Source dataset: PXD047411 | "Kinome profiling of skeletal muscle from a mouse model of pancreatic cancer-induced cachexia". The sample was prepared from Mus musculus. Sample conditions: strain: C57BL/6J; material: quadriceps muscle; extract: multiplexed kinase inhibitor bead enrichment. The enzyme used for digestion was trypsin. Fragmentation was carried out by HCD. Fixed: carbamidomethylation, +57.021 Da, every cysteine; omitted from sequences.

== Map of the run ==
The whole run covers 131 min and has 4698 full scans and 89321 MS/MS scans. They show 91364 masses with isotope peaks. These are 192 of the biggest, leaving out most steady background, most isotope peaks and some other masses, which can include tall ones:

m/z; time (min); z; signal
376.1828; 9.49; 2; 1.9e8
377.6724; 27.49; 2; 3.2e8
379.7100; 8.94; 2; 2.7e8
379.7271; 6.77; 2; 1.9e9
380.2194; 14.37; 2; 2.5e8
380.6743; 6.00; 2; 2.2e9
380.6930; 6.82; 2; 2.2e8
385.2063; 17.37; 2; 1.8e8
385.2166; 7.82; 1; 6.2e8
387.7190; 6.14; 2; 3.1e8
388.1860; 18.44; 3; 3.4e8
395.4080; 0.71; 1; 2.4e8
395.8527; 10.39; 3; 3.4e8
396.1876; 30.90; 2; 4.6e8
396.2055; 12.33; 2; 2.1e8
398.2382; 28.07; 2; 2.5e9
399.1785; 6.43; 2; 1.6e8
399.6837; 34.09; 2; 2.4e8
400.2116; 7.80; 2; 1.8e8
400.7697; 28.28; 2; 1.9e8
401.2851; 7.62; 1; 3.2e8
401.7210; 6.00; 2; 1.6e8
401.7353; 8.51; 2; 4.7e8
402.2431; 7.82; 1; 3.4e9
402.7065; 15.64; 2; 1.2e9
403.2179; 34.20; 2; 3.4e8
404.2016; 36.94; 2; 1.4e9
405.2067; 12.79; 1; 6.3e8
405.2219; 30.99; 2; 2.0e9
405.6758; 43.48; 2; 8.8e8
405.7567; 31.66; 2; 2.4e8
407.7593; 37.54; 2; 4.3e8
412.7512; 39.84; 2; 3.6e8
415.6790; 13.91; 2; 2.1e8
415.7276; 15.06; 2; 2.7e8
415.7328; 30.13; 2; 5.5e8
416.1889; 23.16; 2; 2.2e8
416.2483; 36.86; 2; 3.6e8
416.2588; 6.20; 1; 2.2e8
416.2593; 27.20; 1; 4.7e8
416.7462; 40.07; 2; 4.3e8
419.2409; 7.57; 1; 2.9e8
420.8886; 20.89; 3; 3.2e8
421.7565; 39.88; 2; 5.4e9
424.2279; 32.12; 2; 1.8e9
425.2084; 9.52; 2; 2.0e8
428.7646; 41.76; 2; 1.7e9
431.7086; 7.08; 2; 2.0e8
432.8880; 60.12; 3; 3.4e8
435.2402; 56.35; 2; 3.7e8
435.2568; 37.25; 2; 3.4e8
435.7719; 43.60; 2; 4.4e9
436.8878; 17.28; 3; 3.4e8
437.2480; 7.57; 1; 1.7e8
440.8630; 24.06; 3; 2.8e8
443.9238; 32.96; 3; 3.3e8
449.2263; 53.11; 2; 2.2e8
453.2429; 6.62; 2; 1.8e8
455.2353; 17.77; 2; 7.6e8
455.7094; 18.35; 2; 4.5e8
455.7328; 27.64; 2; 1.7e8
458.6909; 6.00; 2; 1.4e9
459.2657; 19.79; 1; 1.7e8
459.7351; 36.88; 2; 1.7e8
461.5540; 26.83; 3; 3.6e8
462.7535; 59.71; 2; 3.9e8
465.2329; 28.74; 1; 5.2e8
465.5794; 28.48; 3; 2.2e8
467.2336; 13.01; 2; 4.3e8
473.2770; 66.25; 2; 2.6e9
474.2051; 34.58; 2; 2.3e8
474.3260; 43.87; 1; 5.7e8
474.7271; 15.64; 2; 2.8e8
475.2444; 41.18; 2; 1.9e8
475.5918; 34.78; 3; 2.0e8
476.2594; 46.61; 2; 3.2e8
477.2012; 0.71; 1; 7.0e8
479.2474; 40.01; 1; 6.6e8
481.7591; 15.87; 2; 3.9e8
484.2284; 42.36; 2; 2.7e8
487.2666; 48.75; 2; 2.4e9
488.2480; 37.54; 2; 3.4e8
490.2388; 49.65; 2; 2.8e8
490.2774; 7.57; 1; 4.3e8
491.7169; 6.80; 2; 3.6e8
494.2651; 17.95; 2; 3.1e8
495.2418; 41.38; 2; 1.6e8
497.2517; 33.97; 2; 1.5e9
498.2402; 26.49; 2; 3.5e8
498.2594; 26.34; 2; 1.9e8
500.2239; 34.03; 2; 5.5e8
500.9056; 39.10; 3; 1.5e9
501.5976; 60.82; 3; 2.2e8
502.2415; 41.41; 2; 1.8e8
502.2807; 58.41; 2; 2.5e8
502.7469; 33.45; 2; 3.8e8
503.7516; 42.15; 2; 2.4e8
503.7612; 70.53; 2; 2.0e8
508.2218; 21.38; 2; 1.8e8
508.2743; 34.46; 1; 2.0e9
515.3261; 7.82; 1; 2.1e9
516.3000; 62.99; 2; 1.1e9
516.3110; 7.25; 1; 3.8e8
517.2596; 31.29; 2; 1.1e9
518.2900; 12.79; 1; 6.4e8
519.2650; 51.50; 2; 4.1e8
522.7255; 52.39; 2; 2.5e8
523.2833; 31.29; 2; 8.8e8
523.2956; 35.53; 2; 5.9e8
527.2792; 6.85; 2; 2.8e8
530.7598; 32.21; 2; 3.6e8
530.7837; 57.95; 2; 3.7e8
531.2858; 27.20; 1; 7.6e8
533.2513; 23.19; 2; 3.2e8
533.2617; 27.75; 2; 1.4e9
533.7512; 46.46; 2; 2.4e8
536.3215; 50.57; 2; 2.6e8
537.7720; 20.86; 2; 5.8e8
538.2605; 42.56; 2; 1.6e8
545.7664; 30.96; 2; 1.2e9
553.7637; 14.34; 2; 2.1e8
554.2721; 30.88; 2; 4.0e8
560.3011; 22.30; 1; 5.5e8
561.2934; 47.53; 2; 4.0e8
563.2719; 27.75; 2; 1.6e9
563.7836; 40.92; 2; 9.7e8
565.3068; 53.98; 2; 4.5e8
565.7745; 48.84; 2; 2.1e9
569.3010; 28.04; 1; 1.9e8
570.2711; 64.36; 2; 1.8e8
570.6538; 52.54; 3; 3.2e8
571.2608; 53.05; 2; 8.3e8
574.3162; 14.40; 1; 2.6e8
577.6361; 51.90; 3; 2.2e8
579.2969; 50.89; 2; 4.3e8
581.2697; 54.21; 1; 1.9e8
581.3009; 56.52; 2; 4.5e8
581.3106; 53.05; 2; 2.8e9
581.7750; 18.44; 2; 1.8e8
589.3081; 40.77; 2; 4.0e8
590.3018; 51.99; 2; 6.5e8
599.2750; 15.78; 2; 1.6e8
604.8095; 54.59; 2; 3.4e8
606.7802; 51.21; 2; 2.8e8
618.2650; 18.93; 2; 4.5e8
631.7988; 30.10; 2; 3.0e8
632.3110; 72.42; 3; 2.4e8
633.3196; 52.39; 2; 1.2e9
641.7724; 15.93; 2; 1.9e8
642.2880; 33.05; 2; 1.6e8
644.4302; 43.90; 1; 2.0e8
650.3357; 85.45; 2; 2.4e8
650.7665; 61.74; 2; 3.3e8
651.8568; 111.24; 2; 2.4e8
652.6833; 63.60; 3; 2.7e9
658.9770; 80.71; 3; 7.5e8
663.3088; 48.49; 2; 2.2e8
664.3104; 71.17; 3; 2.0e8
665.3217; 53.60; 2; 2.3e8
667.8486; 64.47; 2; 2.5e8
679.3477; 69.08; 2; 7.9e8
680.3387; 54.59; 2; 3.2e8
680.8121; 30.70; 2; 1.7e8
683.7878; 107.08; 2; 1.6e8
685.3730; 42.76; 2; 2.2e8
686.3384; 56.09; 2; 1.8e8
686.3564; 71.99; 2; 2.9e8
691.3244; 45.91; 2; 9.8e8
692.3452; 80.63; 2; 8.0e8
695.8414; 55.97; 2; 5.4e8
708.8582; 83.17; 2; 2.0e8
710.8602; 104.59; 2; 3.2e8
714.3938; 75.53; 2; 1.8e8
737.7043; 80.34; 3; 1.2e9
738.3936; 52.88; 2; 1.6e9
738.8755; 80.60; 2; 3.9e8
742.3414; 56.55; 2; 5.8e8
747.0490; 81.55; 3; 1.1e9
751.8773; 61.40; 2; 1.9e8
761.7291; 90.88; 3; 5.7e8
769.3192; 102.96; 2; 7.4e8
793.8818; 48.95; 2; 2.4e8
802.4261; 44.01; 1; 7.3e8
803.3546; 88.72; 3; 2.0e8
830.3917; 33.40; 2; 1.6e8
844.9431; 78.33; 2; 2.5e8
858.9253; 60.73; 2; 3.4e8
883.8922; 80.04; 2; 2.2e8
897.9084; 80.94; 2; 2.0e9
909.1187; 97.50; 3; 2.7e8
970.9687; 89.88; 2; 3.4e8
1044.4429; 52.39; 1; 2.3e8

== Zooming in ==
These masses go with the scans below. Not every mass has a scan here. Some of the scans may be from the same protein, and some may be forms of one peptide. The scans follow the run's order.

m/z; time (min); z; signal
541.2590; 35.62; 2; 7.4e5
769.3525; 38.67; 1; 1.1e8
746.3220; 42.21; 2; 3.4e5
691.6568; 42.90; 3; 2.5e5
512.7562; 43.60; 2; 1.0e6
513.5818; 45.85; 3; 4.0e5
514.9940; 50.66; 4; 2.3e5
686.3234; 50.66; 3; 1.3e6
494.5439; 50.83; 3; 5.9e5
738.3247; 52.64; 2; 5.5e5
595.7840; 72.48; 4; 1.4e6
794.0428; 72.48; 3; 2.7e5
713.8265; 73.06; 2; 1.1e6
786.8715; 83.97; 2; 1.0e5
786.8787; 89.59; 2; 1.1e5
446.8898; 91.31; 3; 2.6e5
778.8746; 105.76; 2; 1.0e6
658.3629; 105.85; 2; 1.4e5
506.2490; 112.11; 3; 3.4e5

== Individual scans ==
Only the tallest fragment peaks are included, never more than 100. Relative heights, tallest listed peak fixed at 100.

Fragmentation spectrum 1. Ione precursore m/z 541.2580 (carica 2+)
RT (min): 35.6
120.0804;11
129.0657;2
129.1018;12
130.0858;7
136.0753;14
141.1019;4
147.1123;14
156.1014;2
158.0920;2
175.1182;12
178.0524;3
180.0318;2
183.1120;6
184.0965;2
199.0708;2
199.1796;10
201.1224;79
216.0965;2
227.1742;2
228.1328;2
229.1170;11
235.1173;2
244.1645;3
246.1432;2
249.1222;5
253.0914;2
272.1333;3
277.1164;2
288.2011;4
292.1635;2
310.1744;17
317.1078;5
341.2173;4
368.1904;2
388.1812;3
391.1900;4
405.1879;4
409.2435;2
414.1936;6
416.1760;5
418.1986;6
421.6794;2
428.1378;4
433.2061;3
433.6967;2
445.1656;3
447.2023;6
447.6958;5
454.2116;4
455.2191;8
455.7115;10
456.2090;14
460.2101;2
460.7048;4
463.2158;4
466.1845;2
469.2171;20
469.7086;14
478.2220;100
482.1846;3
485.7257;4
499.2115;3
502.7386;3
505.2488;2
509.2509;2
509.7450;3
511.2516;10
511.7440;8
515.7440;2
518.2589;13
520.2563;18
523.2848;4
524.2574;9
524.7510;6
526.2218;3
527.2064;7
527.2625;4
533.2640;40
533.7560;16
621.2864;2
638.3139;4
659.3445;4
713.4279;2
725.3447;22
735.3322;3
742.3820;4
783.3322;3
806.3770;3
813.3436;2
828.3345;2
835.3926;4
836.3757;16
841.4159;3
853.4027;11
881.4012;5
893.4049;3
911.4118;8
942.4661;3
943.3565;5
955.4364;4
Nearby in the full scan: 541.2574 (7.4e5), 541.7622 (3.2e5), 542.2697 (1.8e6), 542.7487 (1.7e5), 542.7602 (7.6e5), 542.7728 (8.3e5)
Assigned peaks: 147.11 -> y1 +K | 310.17 -> y2 +Y | 409.24 -> y3 +V | 523.28 -> y4 +N | 638.31 -> y5 +D | 725.34 -> y6 +S | 853.40 -> y7 +Q | 229.12 -> b2 +DL | 129.10 -> y1-H2O | 130.09 -> y1-NH3 | 292.16 -> y2-H2O | 621.29 -> y5-NH3 | 835.39 -> y7-H2O | 836.38 -> y7-NH3 | 418.20 -> y7-H2O²⁺ | 201.12 -> a2 | 317.11 -> int. SDN | 416.18 -> int. SDNV | 445.17 -> int. QSDN | 136.08 -> Y immonium
First choice: DLQSDNVYK - 99%
Source protein: Nebulin (Neb, A0A571BF46)

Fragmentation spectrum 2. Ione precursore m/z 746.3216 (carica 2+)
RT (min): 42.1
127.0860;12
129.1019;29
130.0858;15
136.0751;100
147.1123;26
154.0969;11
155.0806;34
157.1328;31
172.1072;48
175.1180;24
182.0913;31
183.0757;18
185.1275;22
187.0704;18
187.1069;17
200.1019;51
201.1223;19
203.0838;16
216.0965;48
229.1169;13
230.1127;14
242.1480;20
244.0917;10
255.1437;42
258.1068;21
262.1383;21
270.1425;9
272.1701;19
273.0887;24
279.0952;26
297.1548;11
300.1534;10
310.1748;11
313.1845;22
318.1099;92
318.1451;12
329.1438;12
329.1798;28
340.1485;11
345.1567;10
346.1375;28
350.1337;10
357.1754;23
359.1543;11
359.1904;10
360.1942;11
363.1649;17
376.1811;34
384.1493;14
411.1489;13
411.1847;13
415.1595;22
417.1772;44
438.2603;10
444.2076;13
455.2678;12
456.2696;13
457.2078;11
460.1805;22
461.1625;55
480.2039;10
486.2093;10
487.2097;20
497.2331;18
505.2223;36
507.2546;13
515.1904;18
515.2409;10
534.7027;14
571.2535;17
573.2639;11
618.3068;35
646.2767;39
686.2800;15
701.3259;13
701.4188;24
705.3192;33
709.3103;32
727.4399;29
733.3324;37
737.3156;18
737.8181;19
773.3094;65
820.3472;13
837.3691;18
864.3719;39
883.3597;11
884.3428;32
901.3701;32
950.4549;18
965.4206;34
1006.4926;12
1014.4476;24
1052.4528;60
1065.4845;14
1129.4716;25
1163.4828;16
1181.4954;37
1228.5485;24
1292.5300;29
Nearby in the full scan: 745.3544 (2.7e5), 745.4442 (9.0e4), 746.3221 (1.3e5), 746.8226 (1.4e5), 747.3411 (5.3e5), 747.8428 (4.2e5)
Assigned peaks: 147.11 -> y1 +K | 310.17 -> y2 +Y | 457.21 -> y3 +M(ox) | 571.25 -> y4 +N | 686.28 -> y5 +D | 773.31 -> y6 +S | 901.37 -> y7 +Q | 1014.45 -> y8 +L | 1129.47 -> y9 +D | 1292.53 -> y10 +Y | 200.10 -> b2 +QA | 363.16 -> b3 +Y | 129.10 -> y1-H2O | 130.09 -> y1-NH3 | 507.25 -> y4-CH4SO | 709.31 -> y6-CH4SO | 837.37 -> y7-CH4SO | 883.36 -> y7-H2O | 884.34 -> y7-NH3 | 950.45 -> y8-CH4SO | 1065.48 -> y9-CH4SO | 1228.55 -> y10-CH4SO | 182.09 -> b2-H2O | 183.08 -> b2-NH3 | 345.16 -> b3-H2O | 346.14 -> b3-NH3 | 460.18 -> b4-H2O | 461.16 -> b4-NH3 | 573.26 -> b5-H2O | 701.33 -> b6-H2O | 172.11 -> a2 | 737.32 -> p-H2O²⁺ | 737.82 -> p-NH3²⁺ | 329.18 -> int. LQS | 350.13 -> int. AYD | 357.18 -> int. DLQ | 444.21 -> int. DLQS | 136.08 -> Y immonium
First choice: QAYDLQSDNM(ox)YK - 99%
Source protein: Nebulin (Neb, A0A571BF46)

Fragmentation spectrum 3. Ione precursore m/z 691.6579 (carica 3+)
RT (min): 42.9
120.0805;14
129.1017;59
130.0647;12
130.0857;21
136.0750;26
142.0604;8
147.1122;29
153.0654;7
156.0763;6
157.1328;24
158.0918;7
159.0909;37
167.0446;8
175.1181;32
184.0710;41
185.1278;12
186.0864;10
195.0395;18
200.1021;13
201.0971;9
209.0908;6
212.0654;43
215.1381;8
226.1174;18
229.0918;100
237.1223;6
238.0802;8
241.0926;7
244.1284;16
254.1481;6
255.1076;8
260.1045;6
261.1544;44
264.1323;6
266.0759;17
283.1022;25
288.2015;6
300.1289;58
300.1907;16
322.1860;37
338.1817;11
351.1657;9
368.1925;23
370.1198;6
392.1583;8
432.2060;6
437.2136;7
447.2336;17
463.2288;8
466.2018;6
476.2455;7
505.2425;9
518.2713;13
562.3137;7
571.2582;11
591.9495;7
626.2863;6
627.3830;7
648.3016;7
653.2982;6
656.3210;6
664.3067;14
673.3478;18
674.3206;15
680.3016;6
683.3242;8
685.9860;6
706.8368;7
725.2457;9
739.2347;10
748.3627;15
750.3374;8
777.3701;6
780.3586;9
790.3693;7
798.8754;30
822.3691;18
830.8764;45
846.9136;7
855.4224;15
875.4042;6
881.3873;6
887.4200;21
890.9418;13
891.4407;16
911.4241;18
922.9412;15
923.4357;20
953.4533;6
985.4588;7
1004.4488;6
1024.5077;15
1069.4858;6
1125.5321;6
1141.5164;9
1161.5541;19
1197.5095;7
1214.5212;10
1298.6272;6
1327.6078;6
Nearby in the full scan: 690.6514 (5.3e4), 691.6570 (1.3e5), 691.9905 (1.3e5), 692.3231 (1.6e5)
Assigned peaks: 147.11 -> y1 +K | 261.15 -> y2 +N | 447.23 -> y3 +W | 518.27 -> y4 +A | 748.36 -> y6 +TE | 911.42 -> y7 +Y | 1024.51 -> y8 +L | 1161.55 -> y9 +H | 1298.63 -> y10 +H | 706.84 -> y11²⁺ +N | 780.36 -> y12²⁺ +M(ox) | 830.88 -> y13²⁺ +T | 887.42 -> y14²⁺ +I | 591.95 -> y14³⁺ | 922.94 -> y15²⁺ +A | 229.09 -> b2 +NN | 300.13 -> b3 +A | 129.10 -> y1-H2O | 130.09 -> y1-NH3 | 244.13 -> y2-NH3 | 798.88 -> y13-CH4SO²⁺ | 822.37 -> y13-NH3²⁺ | 855.42 -> y14-CH4SO²⁺ | 890.94 -> y15-CH4SO²⁺ | 212.07 -> b2-NH3 | 283.10 -> b3-NH3 | 985.46 -> b9-CH4SO | 201.10 -> a2 | 685.99 -> p-NH3³⁺ | 157.13 -> int. AI-CO | 158.09 -> int. NA-CO | 185.13 -> int. AI | 186.09 -> int. NA | 215.14 -> int. IT | 136.08 -> Y immonium | 159.09 -> W immonium | 891.44 -> y15-CH4SO²⁺ isotope | 923.44 -> y15²⁺ isotope
First choice: NNAITM(ox)NHHLYTEAWNK - 99%
Source protein: Nebulin (Neb, A0A571BF46)

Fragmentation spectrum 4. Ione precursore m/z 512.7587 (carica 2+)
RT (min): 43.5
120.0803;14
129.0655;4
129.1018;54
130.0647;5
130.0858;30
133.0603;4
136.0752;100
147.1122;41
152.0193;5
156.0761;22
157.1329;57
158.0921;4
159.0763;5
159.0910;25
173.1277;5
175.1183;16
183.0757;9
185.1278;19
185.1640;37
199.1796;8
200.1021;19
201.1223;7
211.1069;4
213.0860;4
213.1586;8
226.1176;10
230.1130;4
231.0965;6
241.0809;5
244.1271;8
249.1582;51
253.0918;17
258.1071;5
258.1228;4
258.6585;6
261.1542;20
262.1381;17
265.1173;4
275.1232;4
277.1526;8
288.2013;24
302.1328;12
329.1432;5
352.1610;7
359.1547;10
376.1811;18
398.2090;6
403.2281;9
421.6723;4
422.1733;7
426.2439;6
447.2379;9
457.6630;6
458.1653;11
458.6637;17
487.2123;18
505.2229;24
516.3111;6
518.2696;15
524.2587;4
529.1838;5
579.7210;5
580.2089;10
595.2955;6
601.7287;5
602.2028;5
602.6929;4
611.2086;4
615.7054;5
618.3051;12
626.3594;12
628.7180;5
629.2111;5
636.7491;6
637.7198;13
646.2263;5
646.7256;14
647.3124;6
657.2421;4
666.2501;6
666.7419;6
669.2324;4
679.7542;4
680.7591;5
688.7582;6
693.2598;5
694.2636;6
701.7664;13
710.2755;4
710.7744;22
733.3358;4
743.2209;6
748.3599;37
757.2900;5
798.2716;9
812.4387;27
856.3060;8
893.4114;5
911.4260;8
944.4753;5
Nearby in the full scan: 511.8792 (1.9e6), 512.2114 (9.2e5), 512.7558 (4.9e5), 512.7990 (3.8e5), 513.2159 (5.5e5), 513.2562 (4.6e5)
Relative to scan 3, this peptide measures about 1048.45 Da lighter. The peaks in common include that scan's y1, y2, y3, y4, y6 and y7.
Assigned peaks: 147.11 -> y1 +K | 261.15 -> y2 +N | 447.24 -> y3 +W | 518.27 -> y4 +A | 647.31 -> y5 +E | 748.36 -> y6 +T | 911.43 -> y7 +Y | 277.15 -> b2 +LY | 129.10 -> y1-H2O | 130.09 -> y1-NH3 | 244.13 -> y2-NH3 | 893.41 -> y7-H2O | 249.16 -> a2 | 302.13 -> int. TEA | 136.08 -> Y immonium | 159.09 -> W immonium
First choice: LYTEAWNK - 99%
Source protein: Nebulin (Neb, A0A571BF46)

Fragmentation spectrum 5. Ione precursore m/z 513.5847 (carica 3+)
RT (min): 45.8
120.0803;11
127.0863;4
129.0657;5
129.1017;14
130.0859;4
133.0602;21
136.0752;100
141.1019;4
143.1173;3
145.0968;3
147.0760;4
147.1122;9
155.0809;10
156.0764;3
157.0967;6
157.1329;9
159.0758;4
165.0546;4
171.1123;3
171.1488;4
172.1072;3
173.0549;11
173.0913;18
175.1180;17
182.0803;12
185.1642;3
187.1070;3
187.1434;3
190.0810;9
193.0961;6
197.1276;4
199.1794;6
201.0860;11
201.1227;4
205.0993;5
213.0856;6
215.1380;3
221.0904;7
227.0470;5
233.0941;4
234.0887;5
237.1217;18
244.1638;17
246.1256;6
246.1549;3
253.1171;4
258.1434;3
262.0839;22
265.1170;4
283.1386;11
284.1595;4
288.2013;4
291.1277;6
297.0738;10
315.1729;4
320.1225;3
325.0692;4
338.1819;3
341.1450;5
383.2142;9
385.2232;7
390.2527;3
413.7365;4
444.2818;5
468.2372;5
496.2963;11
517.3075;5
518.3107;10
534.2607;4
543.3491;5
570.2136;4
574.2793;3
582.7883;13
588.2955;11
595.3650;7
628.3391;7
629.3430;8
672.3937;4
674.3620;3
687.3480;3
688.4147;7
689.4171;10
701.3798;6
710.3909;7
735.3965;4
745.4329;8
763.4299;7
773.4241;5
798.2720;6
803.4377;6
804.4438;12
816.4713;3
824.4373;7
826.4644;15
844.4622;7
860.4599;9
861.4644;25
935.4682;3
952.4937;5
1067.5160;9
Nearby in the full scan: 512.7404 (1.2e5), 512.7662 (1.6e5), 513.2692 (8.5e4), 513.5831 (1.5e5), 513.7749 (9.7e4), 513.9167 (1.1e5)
Assigned peaks: 175.12 -> y1 +R | 246.15 -> y2 +A | 383.21 -> y3 +H | 496.30 -> y4 +I | 595.37 -> y5 +V | 710.39 -> y6 +D | 824.44 -> y7 +N | 952.49 -> y8 +Q | 1067.52 -> y9 +D | 534.26 -> y9²⁺ | 582.79 -> y10²⁺ +P | 262.08 -> b2 +TC | 935.47 -> y8-NH3 | 468.24 -> y8-NH3²⁺ | 574.28 -> y10-NH3²⁺ | 234.09 -> a2
First choice: TCLPDQNDVIHAR - 99%
Source protein: Nebulin (Neb, A0A571BF46)

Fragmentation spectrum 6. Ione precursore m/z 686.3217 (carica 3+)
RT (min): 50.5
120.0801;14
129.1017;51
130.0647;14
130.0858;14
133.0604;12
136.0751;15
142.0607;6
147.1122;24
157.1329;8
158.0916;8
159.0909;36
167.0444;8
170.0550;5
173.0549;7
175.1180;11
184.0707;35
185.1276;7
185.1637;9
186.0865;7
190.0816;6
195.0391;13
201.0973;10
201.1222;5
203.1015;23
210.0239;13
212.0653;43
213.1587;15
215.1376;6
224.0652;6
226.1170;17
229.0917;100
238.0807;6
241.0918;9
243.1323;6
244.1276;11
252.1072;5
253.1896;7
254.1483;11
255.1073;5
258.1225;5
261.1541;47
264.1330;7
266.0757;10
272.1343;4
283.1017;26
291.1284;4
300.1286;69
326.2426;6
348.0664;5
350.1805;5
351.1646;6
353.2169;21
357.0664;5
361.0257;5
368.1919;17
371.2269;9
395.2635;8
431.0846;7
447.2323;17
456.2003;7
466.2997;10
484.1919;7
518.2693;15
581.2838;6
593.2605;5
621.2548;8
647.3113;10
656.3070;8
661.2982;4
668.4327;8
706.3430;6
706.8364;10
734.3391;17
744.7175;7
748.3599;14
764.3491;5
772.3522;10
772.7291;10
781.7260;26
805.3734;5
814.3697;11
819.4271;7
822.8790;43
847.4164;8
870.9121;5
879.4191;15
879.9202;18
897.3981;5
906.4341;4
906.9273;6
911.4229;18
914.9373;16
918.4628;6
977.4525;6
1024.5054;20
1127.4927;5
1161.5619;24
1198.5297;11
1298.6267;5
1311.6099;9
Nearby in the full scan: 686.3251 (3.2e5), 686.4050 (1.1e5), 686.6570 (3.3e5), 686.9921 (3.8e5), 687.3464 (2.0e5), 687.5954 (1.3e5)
Against scan 3, the neutral mass is about 16.01 Da lighter. The peaks in common include that scan's y3, y4, y6, y7, y8, y9, y10 and y11²⁺. Moved by the same mass, divided by the ion's charge: scan 3's y12²⁺ to 772.35, y13²⁺ to 822.88, y14²⁺ to 879.42, y15²⁺ to 914.94.
Assigned peaks: 147.11 -> y1 +K | 261.15 -> y2 +N | 447.23 -> y3 +W | 518.27 -> y4 +A | 647.31 -> y5 +E | 748.36 -> y6 +T | 911.42 -> y7 +Y | 1024.51 -> y8 +L | 1161.56 -> y9 +H | 581.28 -> y9²⁺ | 1298.63 -> y10 +H | 706.84 -> y11²⁺ +N | 772.35 -> y12²⁺ +M | 822.88 -> y13²⁺ +T | 879.42 -> y14²⁺ +I | 914.94 -> y15²⁺ +A | 229.09 -> b2 +NN | 300.13 -> b3 +A | 129.10 -> y1-H2O | 130.09 -> y1-NH3 | 244.13 -> y2-NH3 | 814.37 -> y13-NH3²⁺ | 870.91 -> y14-NH3²⁺ | 906.43 -> y15-NH3²⁺ | 212.07 -> b2-NH3 | 283.10 -> b3-NH3 | 201.10 -> a2 | 272.13 -> a3 | 157.13 -> int. AI-CO | 158.09 -> int. NA-CO | 185.13 -> int. AI | 186.09 -> int. NA | 215.14 -> int. IT | 252.11 -> int. NH | 258.12 -> int. AW | 484.19 -> int. TMNH | 136.08 -> Y immonium | 159.09 -> W immonium | 879.92 -> y14²⁺ isotope
First choice: NNAITMNHHLYTEAWNK - 99%
Source protein: Nebulin (Neb, A0A571BF46)

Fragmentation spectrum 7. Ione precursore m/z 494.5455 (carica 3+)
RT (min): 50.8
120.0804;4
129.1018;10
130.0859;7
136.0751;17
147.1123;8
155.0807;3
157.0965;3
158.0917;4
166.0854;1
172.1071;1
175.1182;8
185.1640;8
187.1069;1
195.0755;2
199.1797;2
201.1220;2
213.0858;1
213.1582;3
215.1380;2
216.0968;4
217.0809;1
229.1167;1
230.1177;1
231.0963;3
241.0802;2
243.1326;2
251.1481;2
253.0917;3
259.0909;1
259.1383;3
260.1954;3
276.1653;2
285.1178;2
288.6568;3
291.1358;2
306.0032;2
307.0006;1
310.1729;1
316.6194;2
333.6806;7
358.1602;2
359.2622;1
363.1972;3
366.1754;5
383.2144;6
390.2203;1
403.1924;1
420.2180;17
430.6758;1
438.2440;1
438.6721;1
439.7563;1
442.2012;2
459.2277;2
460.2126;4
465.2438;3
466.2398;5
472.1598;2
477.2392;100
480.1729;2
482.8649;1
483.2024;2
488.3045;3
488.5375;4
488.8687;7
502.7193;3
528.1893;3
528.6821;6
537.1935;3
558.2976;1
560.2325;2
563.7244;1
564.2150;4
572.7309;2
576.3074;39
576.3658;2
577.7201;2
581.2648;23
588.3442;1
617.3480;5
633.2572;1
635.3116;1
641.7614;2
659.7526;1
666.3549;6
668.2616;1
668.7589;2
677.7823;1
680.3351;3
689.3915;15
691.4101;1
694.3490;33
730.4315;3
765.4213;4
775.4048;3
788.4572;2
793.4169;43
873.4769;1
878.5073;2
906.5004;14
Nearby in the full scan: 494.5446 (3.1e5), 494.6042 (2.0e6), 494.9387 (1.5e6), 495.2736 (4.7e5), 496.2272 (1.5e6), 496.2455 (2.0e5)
Assigned peaks: no ion series assigned
First choice: no peptide assigned

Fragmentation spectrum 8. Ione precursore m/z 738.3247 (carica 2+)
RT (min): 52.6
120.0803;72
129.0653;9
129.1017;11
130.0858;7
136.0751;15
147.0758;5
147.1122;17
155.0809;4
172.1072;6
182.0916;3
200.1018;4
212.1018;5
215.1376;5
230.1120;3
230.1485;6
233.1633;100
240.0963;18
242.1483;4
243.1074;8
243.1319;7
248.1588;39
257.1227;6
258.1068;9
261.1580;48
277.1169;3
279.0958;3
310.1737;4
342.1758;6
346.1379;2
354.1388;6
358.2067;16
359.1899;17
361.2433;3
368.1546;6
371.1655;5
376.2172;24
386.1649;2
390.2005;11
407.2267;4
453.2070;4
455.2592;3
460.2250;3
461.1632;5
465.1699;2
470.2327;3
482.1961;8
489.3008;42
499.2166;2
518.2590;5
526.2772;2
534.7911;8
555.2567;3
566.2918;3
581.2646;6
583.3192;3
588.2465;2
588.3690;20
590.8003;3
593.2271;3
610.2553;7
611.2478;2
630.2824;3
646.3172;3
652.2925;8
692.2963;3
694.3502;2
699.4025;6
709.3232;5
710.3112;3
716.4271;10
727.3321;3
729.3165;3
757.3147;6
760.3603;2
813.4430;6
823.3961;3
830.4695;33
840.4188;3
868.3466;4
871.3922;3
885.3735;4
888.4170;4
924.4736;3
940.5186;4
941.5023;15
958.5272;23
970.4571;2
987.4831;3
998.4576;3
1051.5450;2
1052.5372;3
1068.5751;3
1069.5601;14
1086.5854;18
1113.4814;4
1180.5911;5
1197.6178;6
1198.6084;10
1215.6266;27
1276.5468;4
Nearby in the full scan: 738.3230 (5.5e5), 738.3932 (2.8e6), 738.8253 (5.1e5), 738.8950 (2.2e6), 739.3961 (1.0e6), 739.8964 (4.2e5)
Compared with scan 2, this peptide measures about 15.99 Da lighter. The peaks in common include that scan's b2, y1 and y2. Moved by the same mass: that scan's y4 to 555.26, y6 to 757.31, y7 to 885.37, y8 to 998.46, y9 to 1113.48.
Assigned peaks: 147.11 -> y1 +K | 310.17 -> y2 +Y | 555.26 -> y4 +NM | 757.31 -> y6 +SD | 885.37 -> y7 +Q | 998.46 -> y8 +L | 1113.48 -> y9 +D | 1276.55 -> y10 +Y | 200.10 -> b2 +QA | 129.10 -> y1-H2O | 130.09 -> y1-NH3 | 868.35 -> y7-NH3 | 182.09 -> b2-H2O | 346.14 -> b3-NH3 | 461.16 -> b4-NH3 | 172.11 -> a2 | 729.32 -> p-H2O²⁺ | 136.08 -> Y immonium
First choice: QAYDLQSDNMYK - 90%
Source protein: Nebulin (Neb, A0A571BF46)
Apparently also in the isolation window: FLEQQNQVLQTK (2+), giving 248.16 -> y2 | 261.16 -> b2 | 376.22 -> y3 | 390.20 -> b3 | 489.30 -> y4 | 518.26 -> b4 | 588.37 -> y5 | 646.32 -> b5 | 716.43 -> y6 | 760.36 -> b6 | 830.47 -> y7 | 888.42 -> b7 | 958.53 -> y8 | 987.48 -> b8 | 1086.59 -> y9 | 1215.63 -> y10

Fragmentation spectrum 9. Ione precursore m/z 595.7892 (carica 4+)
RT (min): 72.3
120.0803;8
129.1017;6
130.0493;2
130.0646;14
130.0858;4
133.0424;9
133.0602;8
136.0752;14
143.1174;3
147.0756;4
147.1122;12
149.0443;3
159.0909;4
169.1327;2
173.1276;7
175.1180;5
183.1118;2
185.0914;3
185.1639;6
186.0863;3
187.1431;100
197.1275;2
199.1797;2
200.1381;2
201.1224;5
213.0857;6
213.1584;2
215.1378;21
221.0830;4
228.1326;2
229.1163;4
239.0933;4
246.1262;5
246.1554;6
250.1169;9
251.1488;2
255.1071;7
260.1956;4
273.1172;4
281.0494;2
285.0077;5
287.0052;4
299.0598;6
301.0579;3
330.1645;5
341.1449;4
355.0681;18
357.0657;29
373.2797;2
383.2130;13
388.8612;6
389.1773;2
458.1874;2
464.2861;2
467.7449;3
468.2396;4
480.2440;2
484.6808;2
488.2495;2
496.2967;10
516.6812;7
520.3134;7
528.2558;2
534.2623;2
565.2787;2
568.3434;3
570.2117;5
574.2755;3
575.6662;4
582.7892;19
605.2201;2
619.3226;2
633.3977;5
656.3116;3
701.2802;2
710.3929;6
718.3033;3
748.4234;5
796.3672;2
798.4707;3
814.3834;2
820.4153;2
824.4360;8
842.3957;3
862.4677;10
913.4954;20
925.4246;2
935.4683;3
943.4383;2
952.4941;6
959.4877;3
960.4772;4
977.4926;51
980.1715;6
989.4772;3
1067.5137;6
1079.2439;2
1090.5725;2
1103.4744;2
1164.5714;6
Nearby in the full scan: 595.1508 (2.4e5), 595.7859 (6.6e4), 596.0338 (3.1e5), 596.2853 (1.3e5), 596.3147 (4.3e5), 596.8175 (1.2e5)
Compared with scan 5, this peptide measures about 841.40 Da heavier. The peaks in common include that scan's y3, y4, y6, y7, y8, y9, y9²⁺ and y10²⁺. Moved by the same mass: scan 5's b2 to 1103.47 (b8 here).
Assigned peaks: 175.12 -> y1 +R | 246.16 -> y2 +A | 383.21 -> y3 +H | 496.30 -> y4 +I | 710.39 -> y6 +DV | 824.44 -> y7 +N | 952.49 -> y8 +Q | 1067.51 -> y9 +D | 534.26 -> y9²⁺ | 1164.57 -> y10 +P | 582.79 -> y10²⁺ | 388.86 -> y10³⁺ | 528.26 -> b4 | 656.31 -> b5 +Q | 842.40 -> b6 +W | 943.44 -> b7 +T | 1103.47 -> b8 +C | 935.47 -> y8-NH3 | 467.74 -> y8-H2O²⁺ | 468.24 -> y8-NH3²⁺ | 574.28 -> y10-NH3²⁺ | 925.42 -> b7-H2O | 250.12 -> a2 | 341.14 -> int. PDQ | 570.21 -> int. PDQND | 133.04 -> C(cam) immonium | 136.08 -> Y immonium | 159.09 -> W immonium
First choice: NYLHQWTCLPDQNDVIHAR - 90%
Source protein: Nebulin (Neb, A0A571BF46)
Apparently also in the isolation window: TLDNDIM(ox)LIK (2+), giving 147.11 -> y1 | 215.14 -> b2 | 260.20 -> y2 | 330.16 -> b3 | 373.28 -> y3 | 520.31 -> y4 | 633.40 -> y5 | 748.42 -> y6 | 862.47 -> y7 | 977.49 -> y8 | 1090.57 -> y9

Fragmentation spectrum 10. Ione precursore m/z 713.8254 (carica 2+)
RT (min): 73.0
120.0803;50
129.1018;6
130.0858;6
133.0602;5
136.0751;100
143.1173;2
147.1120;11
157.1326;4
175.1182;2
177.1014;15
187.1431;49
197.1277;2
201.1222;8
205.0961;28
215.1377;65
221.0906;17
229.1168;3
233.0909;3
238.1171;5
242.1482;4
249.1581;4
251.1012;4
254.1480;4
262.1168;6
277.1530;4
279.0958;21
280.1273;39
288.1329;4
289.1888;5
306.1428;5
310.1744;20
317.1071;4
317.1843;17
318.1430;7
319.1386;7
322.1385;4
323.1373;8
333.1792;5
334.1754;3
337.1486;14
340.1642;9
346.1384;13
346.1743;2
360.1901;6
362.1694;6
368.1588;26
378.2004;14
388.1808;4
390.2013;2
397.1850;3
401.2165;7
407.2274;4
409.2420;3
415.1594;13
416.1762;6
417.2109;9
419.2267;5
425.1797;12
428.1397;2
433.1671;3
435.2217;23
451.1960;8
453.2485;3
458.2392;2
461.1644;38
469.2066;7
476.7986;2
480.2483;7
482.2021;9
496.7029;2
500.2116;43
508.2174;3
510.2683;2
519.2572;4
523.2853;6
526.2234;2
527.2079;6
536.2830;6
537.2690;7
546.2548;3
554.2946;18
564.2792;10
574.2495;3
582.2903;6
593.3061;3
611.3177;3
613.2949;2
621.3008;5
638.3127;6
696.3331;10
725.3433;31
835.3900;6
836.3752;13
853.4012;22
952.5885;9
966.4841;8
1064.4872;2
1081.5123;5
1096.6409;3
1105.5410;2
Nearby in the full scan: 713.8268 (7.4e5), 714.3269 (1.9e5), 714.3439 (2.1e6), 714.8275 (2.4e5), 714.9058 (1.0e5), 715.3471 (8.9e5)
Relative to scan 1, the neutral mass is about 345.13 Da heavier. The peaks in common include that scan's y1, y2, y3, y4, y5, y6 and y7. Shifted by that mass: scan 1's b2 to 574.25 (b5 here).
Assigned peaks: 147.11 -> y1 +K | 310.17 -> y2 +Y | 409.24 -> y3 +V | 523.29 -> y4 +N | 638.31 -> y5 +D | 725.34 -> y6 +S | 853.40 -> y7 +Q | 966.48 -> y8 +L | 1081.51 -> y9 +D | 346.14 -> b3 +(pyro)-QAY | 461.16 -> b4 +D | 574.25 -> b5 +L | 129.10 -> y1-H2O | 130.09 -> y1-NH3 | 835.39 -> y7-H2O | 836.38 -> y7-NH3 | 1064.49 -> y9-NH3 | 318.14 -> a3 | 433.17 -> a4 | 546.25 -> a5 | 317.11 -> int. SDN | 416.18 -> int. SDNV | 136.08 -> Y immonium
First choice: (pyro)-QAYDLQSDNVYK - 99%
Source protein: Nebulin (Neb, A0A571BF46)

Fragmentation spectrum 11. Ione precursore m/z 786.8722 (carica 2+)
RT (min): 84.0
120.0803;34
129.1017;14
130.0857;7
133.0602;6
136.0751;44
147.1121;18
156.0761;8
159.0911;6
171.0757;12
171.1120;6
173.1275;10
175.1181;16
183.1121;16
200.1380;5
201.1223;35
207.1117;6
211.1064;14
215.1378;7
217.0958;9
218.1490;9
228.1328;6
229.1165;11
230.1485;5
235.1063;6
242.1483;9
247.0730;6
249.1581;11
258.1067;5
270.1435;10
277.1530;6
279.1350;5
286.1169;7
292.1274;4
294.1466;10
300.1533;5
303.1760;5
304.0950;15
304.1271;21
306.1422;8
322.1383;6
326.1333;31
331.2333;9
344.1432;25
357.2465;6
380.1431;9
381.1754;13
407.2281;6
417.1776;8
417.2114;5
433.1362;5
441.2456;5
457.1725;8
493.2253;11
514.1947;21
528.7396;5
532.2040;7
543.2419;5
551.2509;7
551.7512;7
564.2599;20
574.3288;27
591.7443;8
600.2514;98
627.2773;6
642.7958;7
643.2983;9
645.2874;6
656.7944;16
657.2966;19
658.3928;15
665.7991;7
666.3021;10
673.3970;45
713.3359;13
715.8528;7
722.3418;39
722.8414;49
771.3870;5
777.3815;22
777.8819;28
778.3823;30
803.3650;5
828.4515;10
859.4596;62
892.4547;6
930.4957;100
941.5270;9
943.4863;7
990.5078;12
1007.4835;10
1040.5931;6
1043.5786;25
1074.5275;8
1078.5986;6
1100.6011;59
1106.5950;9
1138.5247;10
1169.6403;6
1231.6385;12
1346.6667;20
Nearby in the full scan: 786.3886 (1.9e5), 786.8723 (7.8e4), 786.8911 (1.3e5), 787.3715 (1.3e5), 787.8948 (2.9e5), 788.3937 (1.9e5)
Assigned peaks: 147.11 -> y1 +K | 218.15 -> y2 +A | 331.23 -> y3 +L | 658.39 -> y6 +PMV | 892.45 -> y8 +SM(ox) | 1007.48 -> y9 +D | 1138.52 -> y10 +M | 713.34 -> y13²⁺ +SSL | 235.11 -> b2 +FS | 322.14 -> b3 +S | 129.10 -> y1-H2O | 130.09 -> y1-NH3 | 200.14 -> y2-H2O | 201.12 -> y2-NH3 | 943.49 -> y9-CH4SO | 1074.53 -> y10-CH4SO | 217.10 -> b2-H2O | 304.13 -> b3-H2O | 417.21 -> b4-H2O | 207.11 -> a2 | 294.15 -> a3 | 120.08 -> F immonium
First choice: FSSLMDSM(ox)PMVLAK - 98%
Source protein: Nebulin (Neb, A0A571BF46)

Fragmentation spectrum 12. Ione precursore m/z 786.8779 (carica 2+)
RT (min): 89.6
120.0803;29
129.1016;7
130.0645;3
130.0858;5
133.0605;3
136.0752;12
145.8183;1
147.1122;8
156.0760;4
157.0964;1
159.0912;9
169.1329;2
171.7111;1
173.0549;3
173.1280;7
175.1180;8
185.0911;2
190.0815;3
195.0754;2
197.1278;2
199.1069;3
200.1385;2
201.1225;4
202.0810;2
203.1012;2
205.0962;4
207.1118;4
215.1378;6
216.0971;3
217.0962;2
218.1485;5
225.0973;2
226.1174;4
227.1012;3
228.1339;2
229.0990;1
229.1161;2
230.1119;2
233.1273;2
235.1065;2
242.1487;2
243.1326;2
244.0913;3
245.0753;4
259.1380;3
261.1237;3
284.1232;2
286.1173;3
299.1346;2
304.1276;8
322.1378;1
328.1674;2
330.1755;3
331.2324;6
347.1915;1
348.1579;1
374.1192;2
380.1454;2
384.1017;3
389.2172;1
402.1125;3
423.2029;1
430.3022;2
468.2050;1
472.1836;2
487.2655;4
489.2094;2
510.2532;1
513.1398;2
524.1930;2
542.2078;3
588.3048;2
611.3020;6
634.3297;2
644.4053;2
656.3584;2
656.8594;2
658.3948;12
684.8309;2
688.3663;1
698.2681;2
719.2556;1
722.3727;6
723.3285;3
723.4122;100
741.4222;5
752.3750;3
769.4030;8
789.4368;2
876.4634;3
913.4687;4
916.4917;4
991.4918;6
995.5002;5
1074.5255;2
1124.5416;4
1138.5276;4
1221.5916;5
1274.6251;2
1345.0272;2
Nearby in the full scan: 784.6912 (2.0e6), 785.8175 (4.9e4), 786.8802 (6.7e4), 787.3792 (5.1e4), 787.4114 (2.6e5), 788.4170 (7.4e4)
The same precursor as scan 11, but 6 min later. A modification may sit on another residue here, which would move the fragments between the two sites. Recurring here: that scan's b2, b3, y1, y2, y3, y6 and y10.
Assigned peaks: 147.11 -> y1 +K | 218.15 -> y2 +A | 331.23 -> y3 +L | 430.30 -> y4 +V | 658.39 -> y6 +PM | 789.44 -> y7 +M | 876.46 -> y8 +S | 991.49 -> y9 +D | 1138.53 -> y10 +M(ox) | 235.11 -> b2 +FS | 322.14 -> b3 +S | 129.10 -> y1-H2O | 130.09 -> y1-NH3 | 200.14 -> y2-H2O | 201.12 -> y2-NH3 | 1074.53 -> y10-CH4SO | 217.10 -> b2-H2O | 304.13 -> b3-H2O | 207.11 -> a2 | 328.17 -> int. PMV | 348.16 -> int. SLM(ox) | 120.08 -> F immonium
First choice: FSSLM(ox)DSMPMVLAK - 99%
Source protein: Nebulin (Neb, A0A571BF46)

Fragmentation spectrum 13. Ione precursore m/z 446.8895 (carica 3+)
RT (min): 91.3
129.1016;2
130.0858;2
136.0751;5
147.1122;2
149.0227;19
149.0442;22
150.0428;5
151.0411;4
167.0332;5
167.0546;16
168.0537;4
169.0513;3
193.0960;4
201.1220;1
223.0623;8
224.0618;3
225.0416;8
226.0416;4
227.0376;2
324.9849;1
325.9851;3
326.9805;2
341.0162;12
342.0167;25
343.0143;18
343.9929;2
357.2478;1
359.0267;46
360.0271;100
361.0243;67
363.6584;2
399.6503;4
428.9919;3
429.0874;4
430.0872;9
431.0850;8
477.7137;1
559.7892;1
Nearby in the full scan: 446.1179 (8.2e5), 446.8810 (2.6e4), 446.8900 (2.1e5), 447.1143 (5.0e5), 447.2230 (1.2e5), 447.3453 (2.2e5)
Assigned peaks: no ion series assigned
First choice: unknown

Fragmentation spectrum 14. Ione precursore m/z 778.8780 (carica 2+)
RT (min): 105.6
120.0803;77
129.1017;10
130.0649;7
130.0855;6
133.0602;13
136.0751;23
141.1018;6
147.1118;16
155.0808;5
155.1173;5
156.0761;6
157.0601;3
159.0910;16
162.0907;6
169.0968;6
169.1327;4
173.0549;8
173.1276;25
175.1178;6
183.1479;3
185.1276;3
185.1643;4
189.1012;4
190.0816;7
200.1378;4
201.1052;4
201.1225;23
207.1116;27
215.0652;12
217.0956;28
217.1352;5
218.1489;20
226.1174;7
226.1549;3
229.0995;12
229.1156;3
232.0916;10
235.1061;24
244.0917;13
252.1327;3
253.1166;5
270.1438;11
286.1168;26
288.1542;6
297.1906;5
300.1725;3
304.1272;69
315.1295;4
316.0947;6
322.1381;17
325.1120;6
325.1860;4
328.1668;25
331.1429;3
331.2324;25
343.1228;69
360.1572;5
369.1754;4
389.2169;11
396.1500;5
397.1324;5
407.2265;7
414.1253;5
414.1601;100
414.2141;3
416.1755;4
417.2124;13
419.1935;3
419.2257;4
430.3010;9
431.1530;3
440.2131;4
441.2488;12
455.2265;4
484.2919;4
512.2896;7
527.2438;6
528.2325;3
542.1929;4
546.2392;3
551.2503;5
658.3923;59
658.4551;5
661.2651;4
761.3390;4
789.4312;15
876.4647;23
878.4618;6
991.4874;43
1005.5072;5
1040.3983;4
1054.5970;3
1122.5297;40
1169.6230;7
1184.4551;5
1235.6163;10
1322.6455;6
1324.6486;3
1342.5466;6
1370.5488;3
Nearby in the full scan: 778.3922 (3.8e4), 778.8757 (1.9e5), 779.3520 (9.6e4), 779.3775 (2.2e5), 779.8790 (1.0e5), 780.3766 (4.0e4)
Relative to scan 11, the neutral mass is about 15.99 Da lighter. Shared peaks include that scan's b2, b3, y1, y2, y3 and y6. Shifted by that mass: that scan's y8 to 876.46, y9 to 991.49, y10 to 1122.53.
Assigned peaks: 147.11 -> y1 +K | 218.15 -> y2 +A | 331.23 -> y3 +L | 430.30 -> y4 +V | 658.39 -> y6 +PM | 789.43 -> y7 +M | 876.46 -> y8 +S | 991.49 -> y9 +D | 1122.53 -> y10 +M | 1235.62 -> y11 +L | 1322.65 -> y12 +S | 235.11 -> b2 +FS | 322.14 -> b3 +S | 129.10 -> y1-H2O | 130.09 -> y1-NH3 | 200.14 -> y2-H2O | 201.12 -> y2-NH3 | 217.10 -> b2-H2O | 304.13 -> b3-H2O | 417.21 -> b4-H2O | 207.11 -> a2 | 185.13 -> int. LA | 201.11 -> int. MP-CO | 229.10 -> int. MP | 270.14 -> int. SSL-H2O | 288.15 -> int. SSL | 328.17 -> int. PMV | 360.16 -> int. LMD | 419.19 -> int. SSLM | 441.25 -> int. PMVL | 512.29 -> int. PMVLA | 120.08 -> F immonium
First choice: FSSLMDSMPMVLAK - 99%
Source protein: Nebulin (Neb, A0A571BF46)

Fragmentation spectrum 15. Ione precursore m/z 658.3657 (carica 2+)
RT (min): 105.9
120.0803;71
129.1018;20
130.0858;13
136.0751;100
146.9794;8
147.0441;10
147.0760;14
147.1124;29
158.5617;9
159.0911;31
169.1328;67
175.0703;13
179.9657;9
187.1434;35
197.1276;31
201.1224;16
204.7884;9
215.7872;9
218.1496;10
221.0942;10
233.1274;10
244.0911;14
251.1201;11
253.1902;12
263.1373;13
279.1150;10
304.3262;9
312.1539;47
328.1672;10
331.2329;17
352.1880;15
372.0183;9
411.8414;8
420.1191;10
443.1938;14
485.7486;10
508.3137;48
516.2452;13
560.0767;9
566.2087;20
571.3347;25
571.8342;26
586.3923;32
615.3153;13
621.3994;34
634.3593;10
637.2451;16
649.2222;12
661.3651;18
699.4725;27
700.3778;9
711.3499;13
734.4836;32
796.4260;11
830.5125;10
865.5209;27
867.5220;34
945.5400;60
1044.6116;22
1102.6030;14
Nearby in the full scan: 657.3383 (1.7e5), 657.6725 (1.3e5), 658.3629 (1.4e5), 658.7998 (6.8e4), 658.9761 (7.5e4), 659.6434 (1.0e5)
Assigned peaks: 147.11 -> y1 +K | 218.15 -> y2 +A | 331.23 -> y3 +L | 586.39 -> y6 +GVV | 699.47 -> y7 +L | 830.51 -> y8 +M | 945.54 -> y9 +D | 1044.61 -> y10 +V | 571.33 -> y11²⁺ +P | 175.07 -> b2 +SS | 129.10 -> y1-H2O | 130.09 -> y1-NH3 | 201.12 -> y2-NH3 | 147.08 -> a2 | 312.15 -> int. PVD | 443.19 -> int. PVDM | 571.83 -> y11²⁺ isotope
First choice: SSPVDMLGVVLAK - 99%
Source protein: Nebulin (Neb, A0A571BF46)

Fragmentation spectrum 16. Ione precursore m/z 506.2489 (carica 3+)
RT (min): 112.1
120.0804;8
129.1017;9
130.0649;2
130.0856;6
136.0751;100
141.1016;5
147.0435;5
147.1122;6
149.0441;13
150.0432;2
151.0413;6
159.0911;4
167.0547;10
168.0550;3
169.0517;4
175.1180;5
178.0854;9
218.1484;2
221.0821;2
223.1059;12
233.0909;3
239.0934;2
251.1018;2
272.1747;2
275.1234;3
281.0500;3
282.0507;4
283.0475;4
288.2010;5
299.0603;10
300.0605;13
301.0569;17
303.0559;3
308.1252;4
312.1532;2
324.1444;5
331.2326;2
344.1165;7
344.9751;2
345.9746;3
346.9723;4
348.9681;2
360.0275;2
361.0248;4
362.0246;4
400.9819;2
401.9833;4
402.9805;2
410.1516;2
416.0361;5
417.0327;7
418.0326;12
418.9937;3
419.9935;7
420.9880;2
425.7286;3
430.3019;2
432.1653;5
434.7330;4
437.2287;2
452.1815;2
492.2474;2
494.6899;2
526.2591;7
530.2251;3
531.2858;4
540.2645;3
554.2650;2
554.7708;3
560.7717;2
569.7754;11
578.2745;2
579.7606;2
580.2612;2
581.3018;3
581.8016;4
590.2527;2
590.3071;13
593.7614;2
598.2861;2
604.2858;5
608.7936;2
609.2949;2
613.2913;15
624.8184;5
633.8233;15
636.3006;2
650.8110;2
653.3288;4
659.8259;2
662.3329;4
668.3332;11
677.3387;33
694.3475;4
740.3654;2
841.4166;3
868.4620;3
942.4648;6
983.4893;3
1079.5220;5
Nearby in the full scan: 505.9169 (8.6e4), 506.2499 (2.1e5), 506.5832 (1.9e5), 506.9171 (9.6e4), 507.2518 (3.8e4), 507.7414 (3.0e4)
Assigned peaks: no ion series assigned
First choice: no reliable match

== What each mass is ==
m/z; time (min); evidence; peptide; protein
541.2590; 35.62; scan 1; DLQSDNVYK; Neb
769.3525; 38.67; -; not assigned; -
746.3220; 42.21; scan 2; QAYDLQSDNM(ox)YK; Neb
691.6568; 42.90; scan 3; NNAITM(ox)NHHLYTEAWNK; Neb
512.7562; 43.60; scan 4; LYTEAWNK; Neb
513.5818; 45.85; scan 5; TCLPDQNDVIHAR; Neb
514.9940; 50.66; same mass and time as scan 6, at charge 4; NNAITMNHHLYTEAWNK; Neb
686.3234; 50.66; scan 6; NNAITMNHHLYTEAWNK; Neb
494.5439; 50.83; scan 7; not assigned; -
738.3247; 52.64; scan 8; QAYDLQSDNMYK; Neb
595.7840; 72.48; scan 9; NYLHQWTCLPDQNDVIHAR; Neb
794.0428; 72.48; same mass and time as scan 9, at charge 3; NYLHQWTCLPDQNDVIHAR; Neb
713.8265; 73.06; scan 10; (pyro)-QAYDLQSDNVYK; Neb
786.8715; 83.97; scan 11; FSSLMDSM(ox)PMVLAK; Neb
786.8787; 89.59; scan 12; FSSLM(ox)DSMPMVLAK; Neb
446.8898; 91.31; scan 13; not assigned; -
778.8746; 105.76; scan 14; FSSLMDSMPMVLAK; Neb
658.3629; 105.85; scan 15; SSPVDMLGVVLAK; Neb
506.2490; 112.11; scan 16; not assigned; -

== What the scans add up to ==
- Scans 1, 2, 3, 4, 5, 6, 8, 9, 10, 11, 12, 14 and 15: 9 peptides of Nebulin (Neb, A0A571BF46). These scans cover residues 2596-2608, 2621-2651, 2694-2724 and 2883-2894 of its 7488 residues.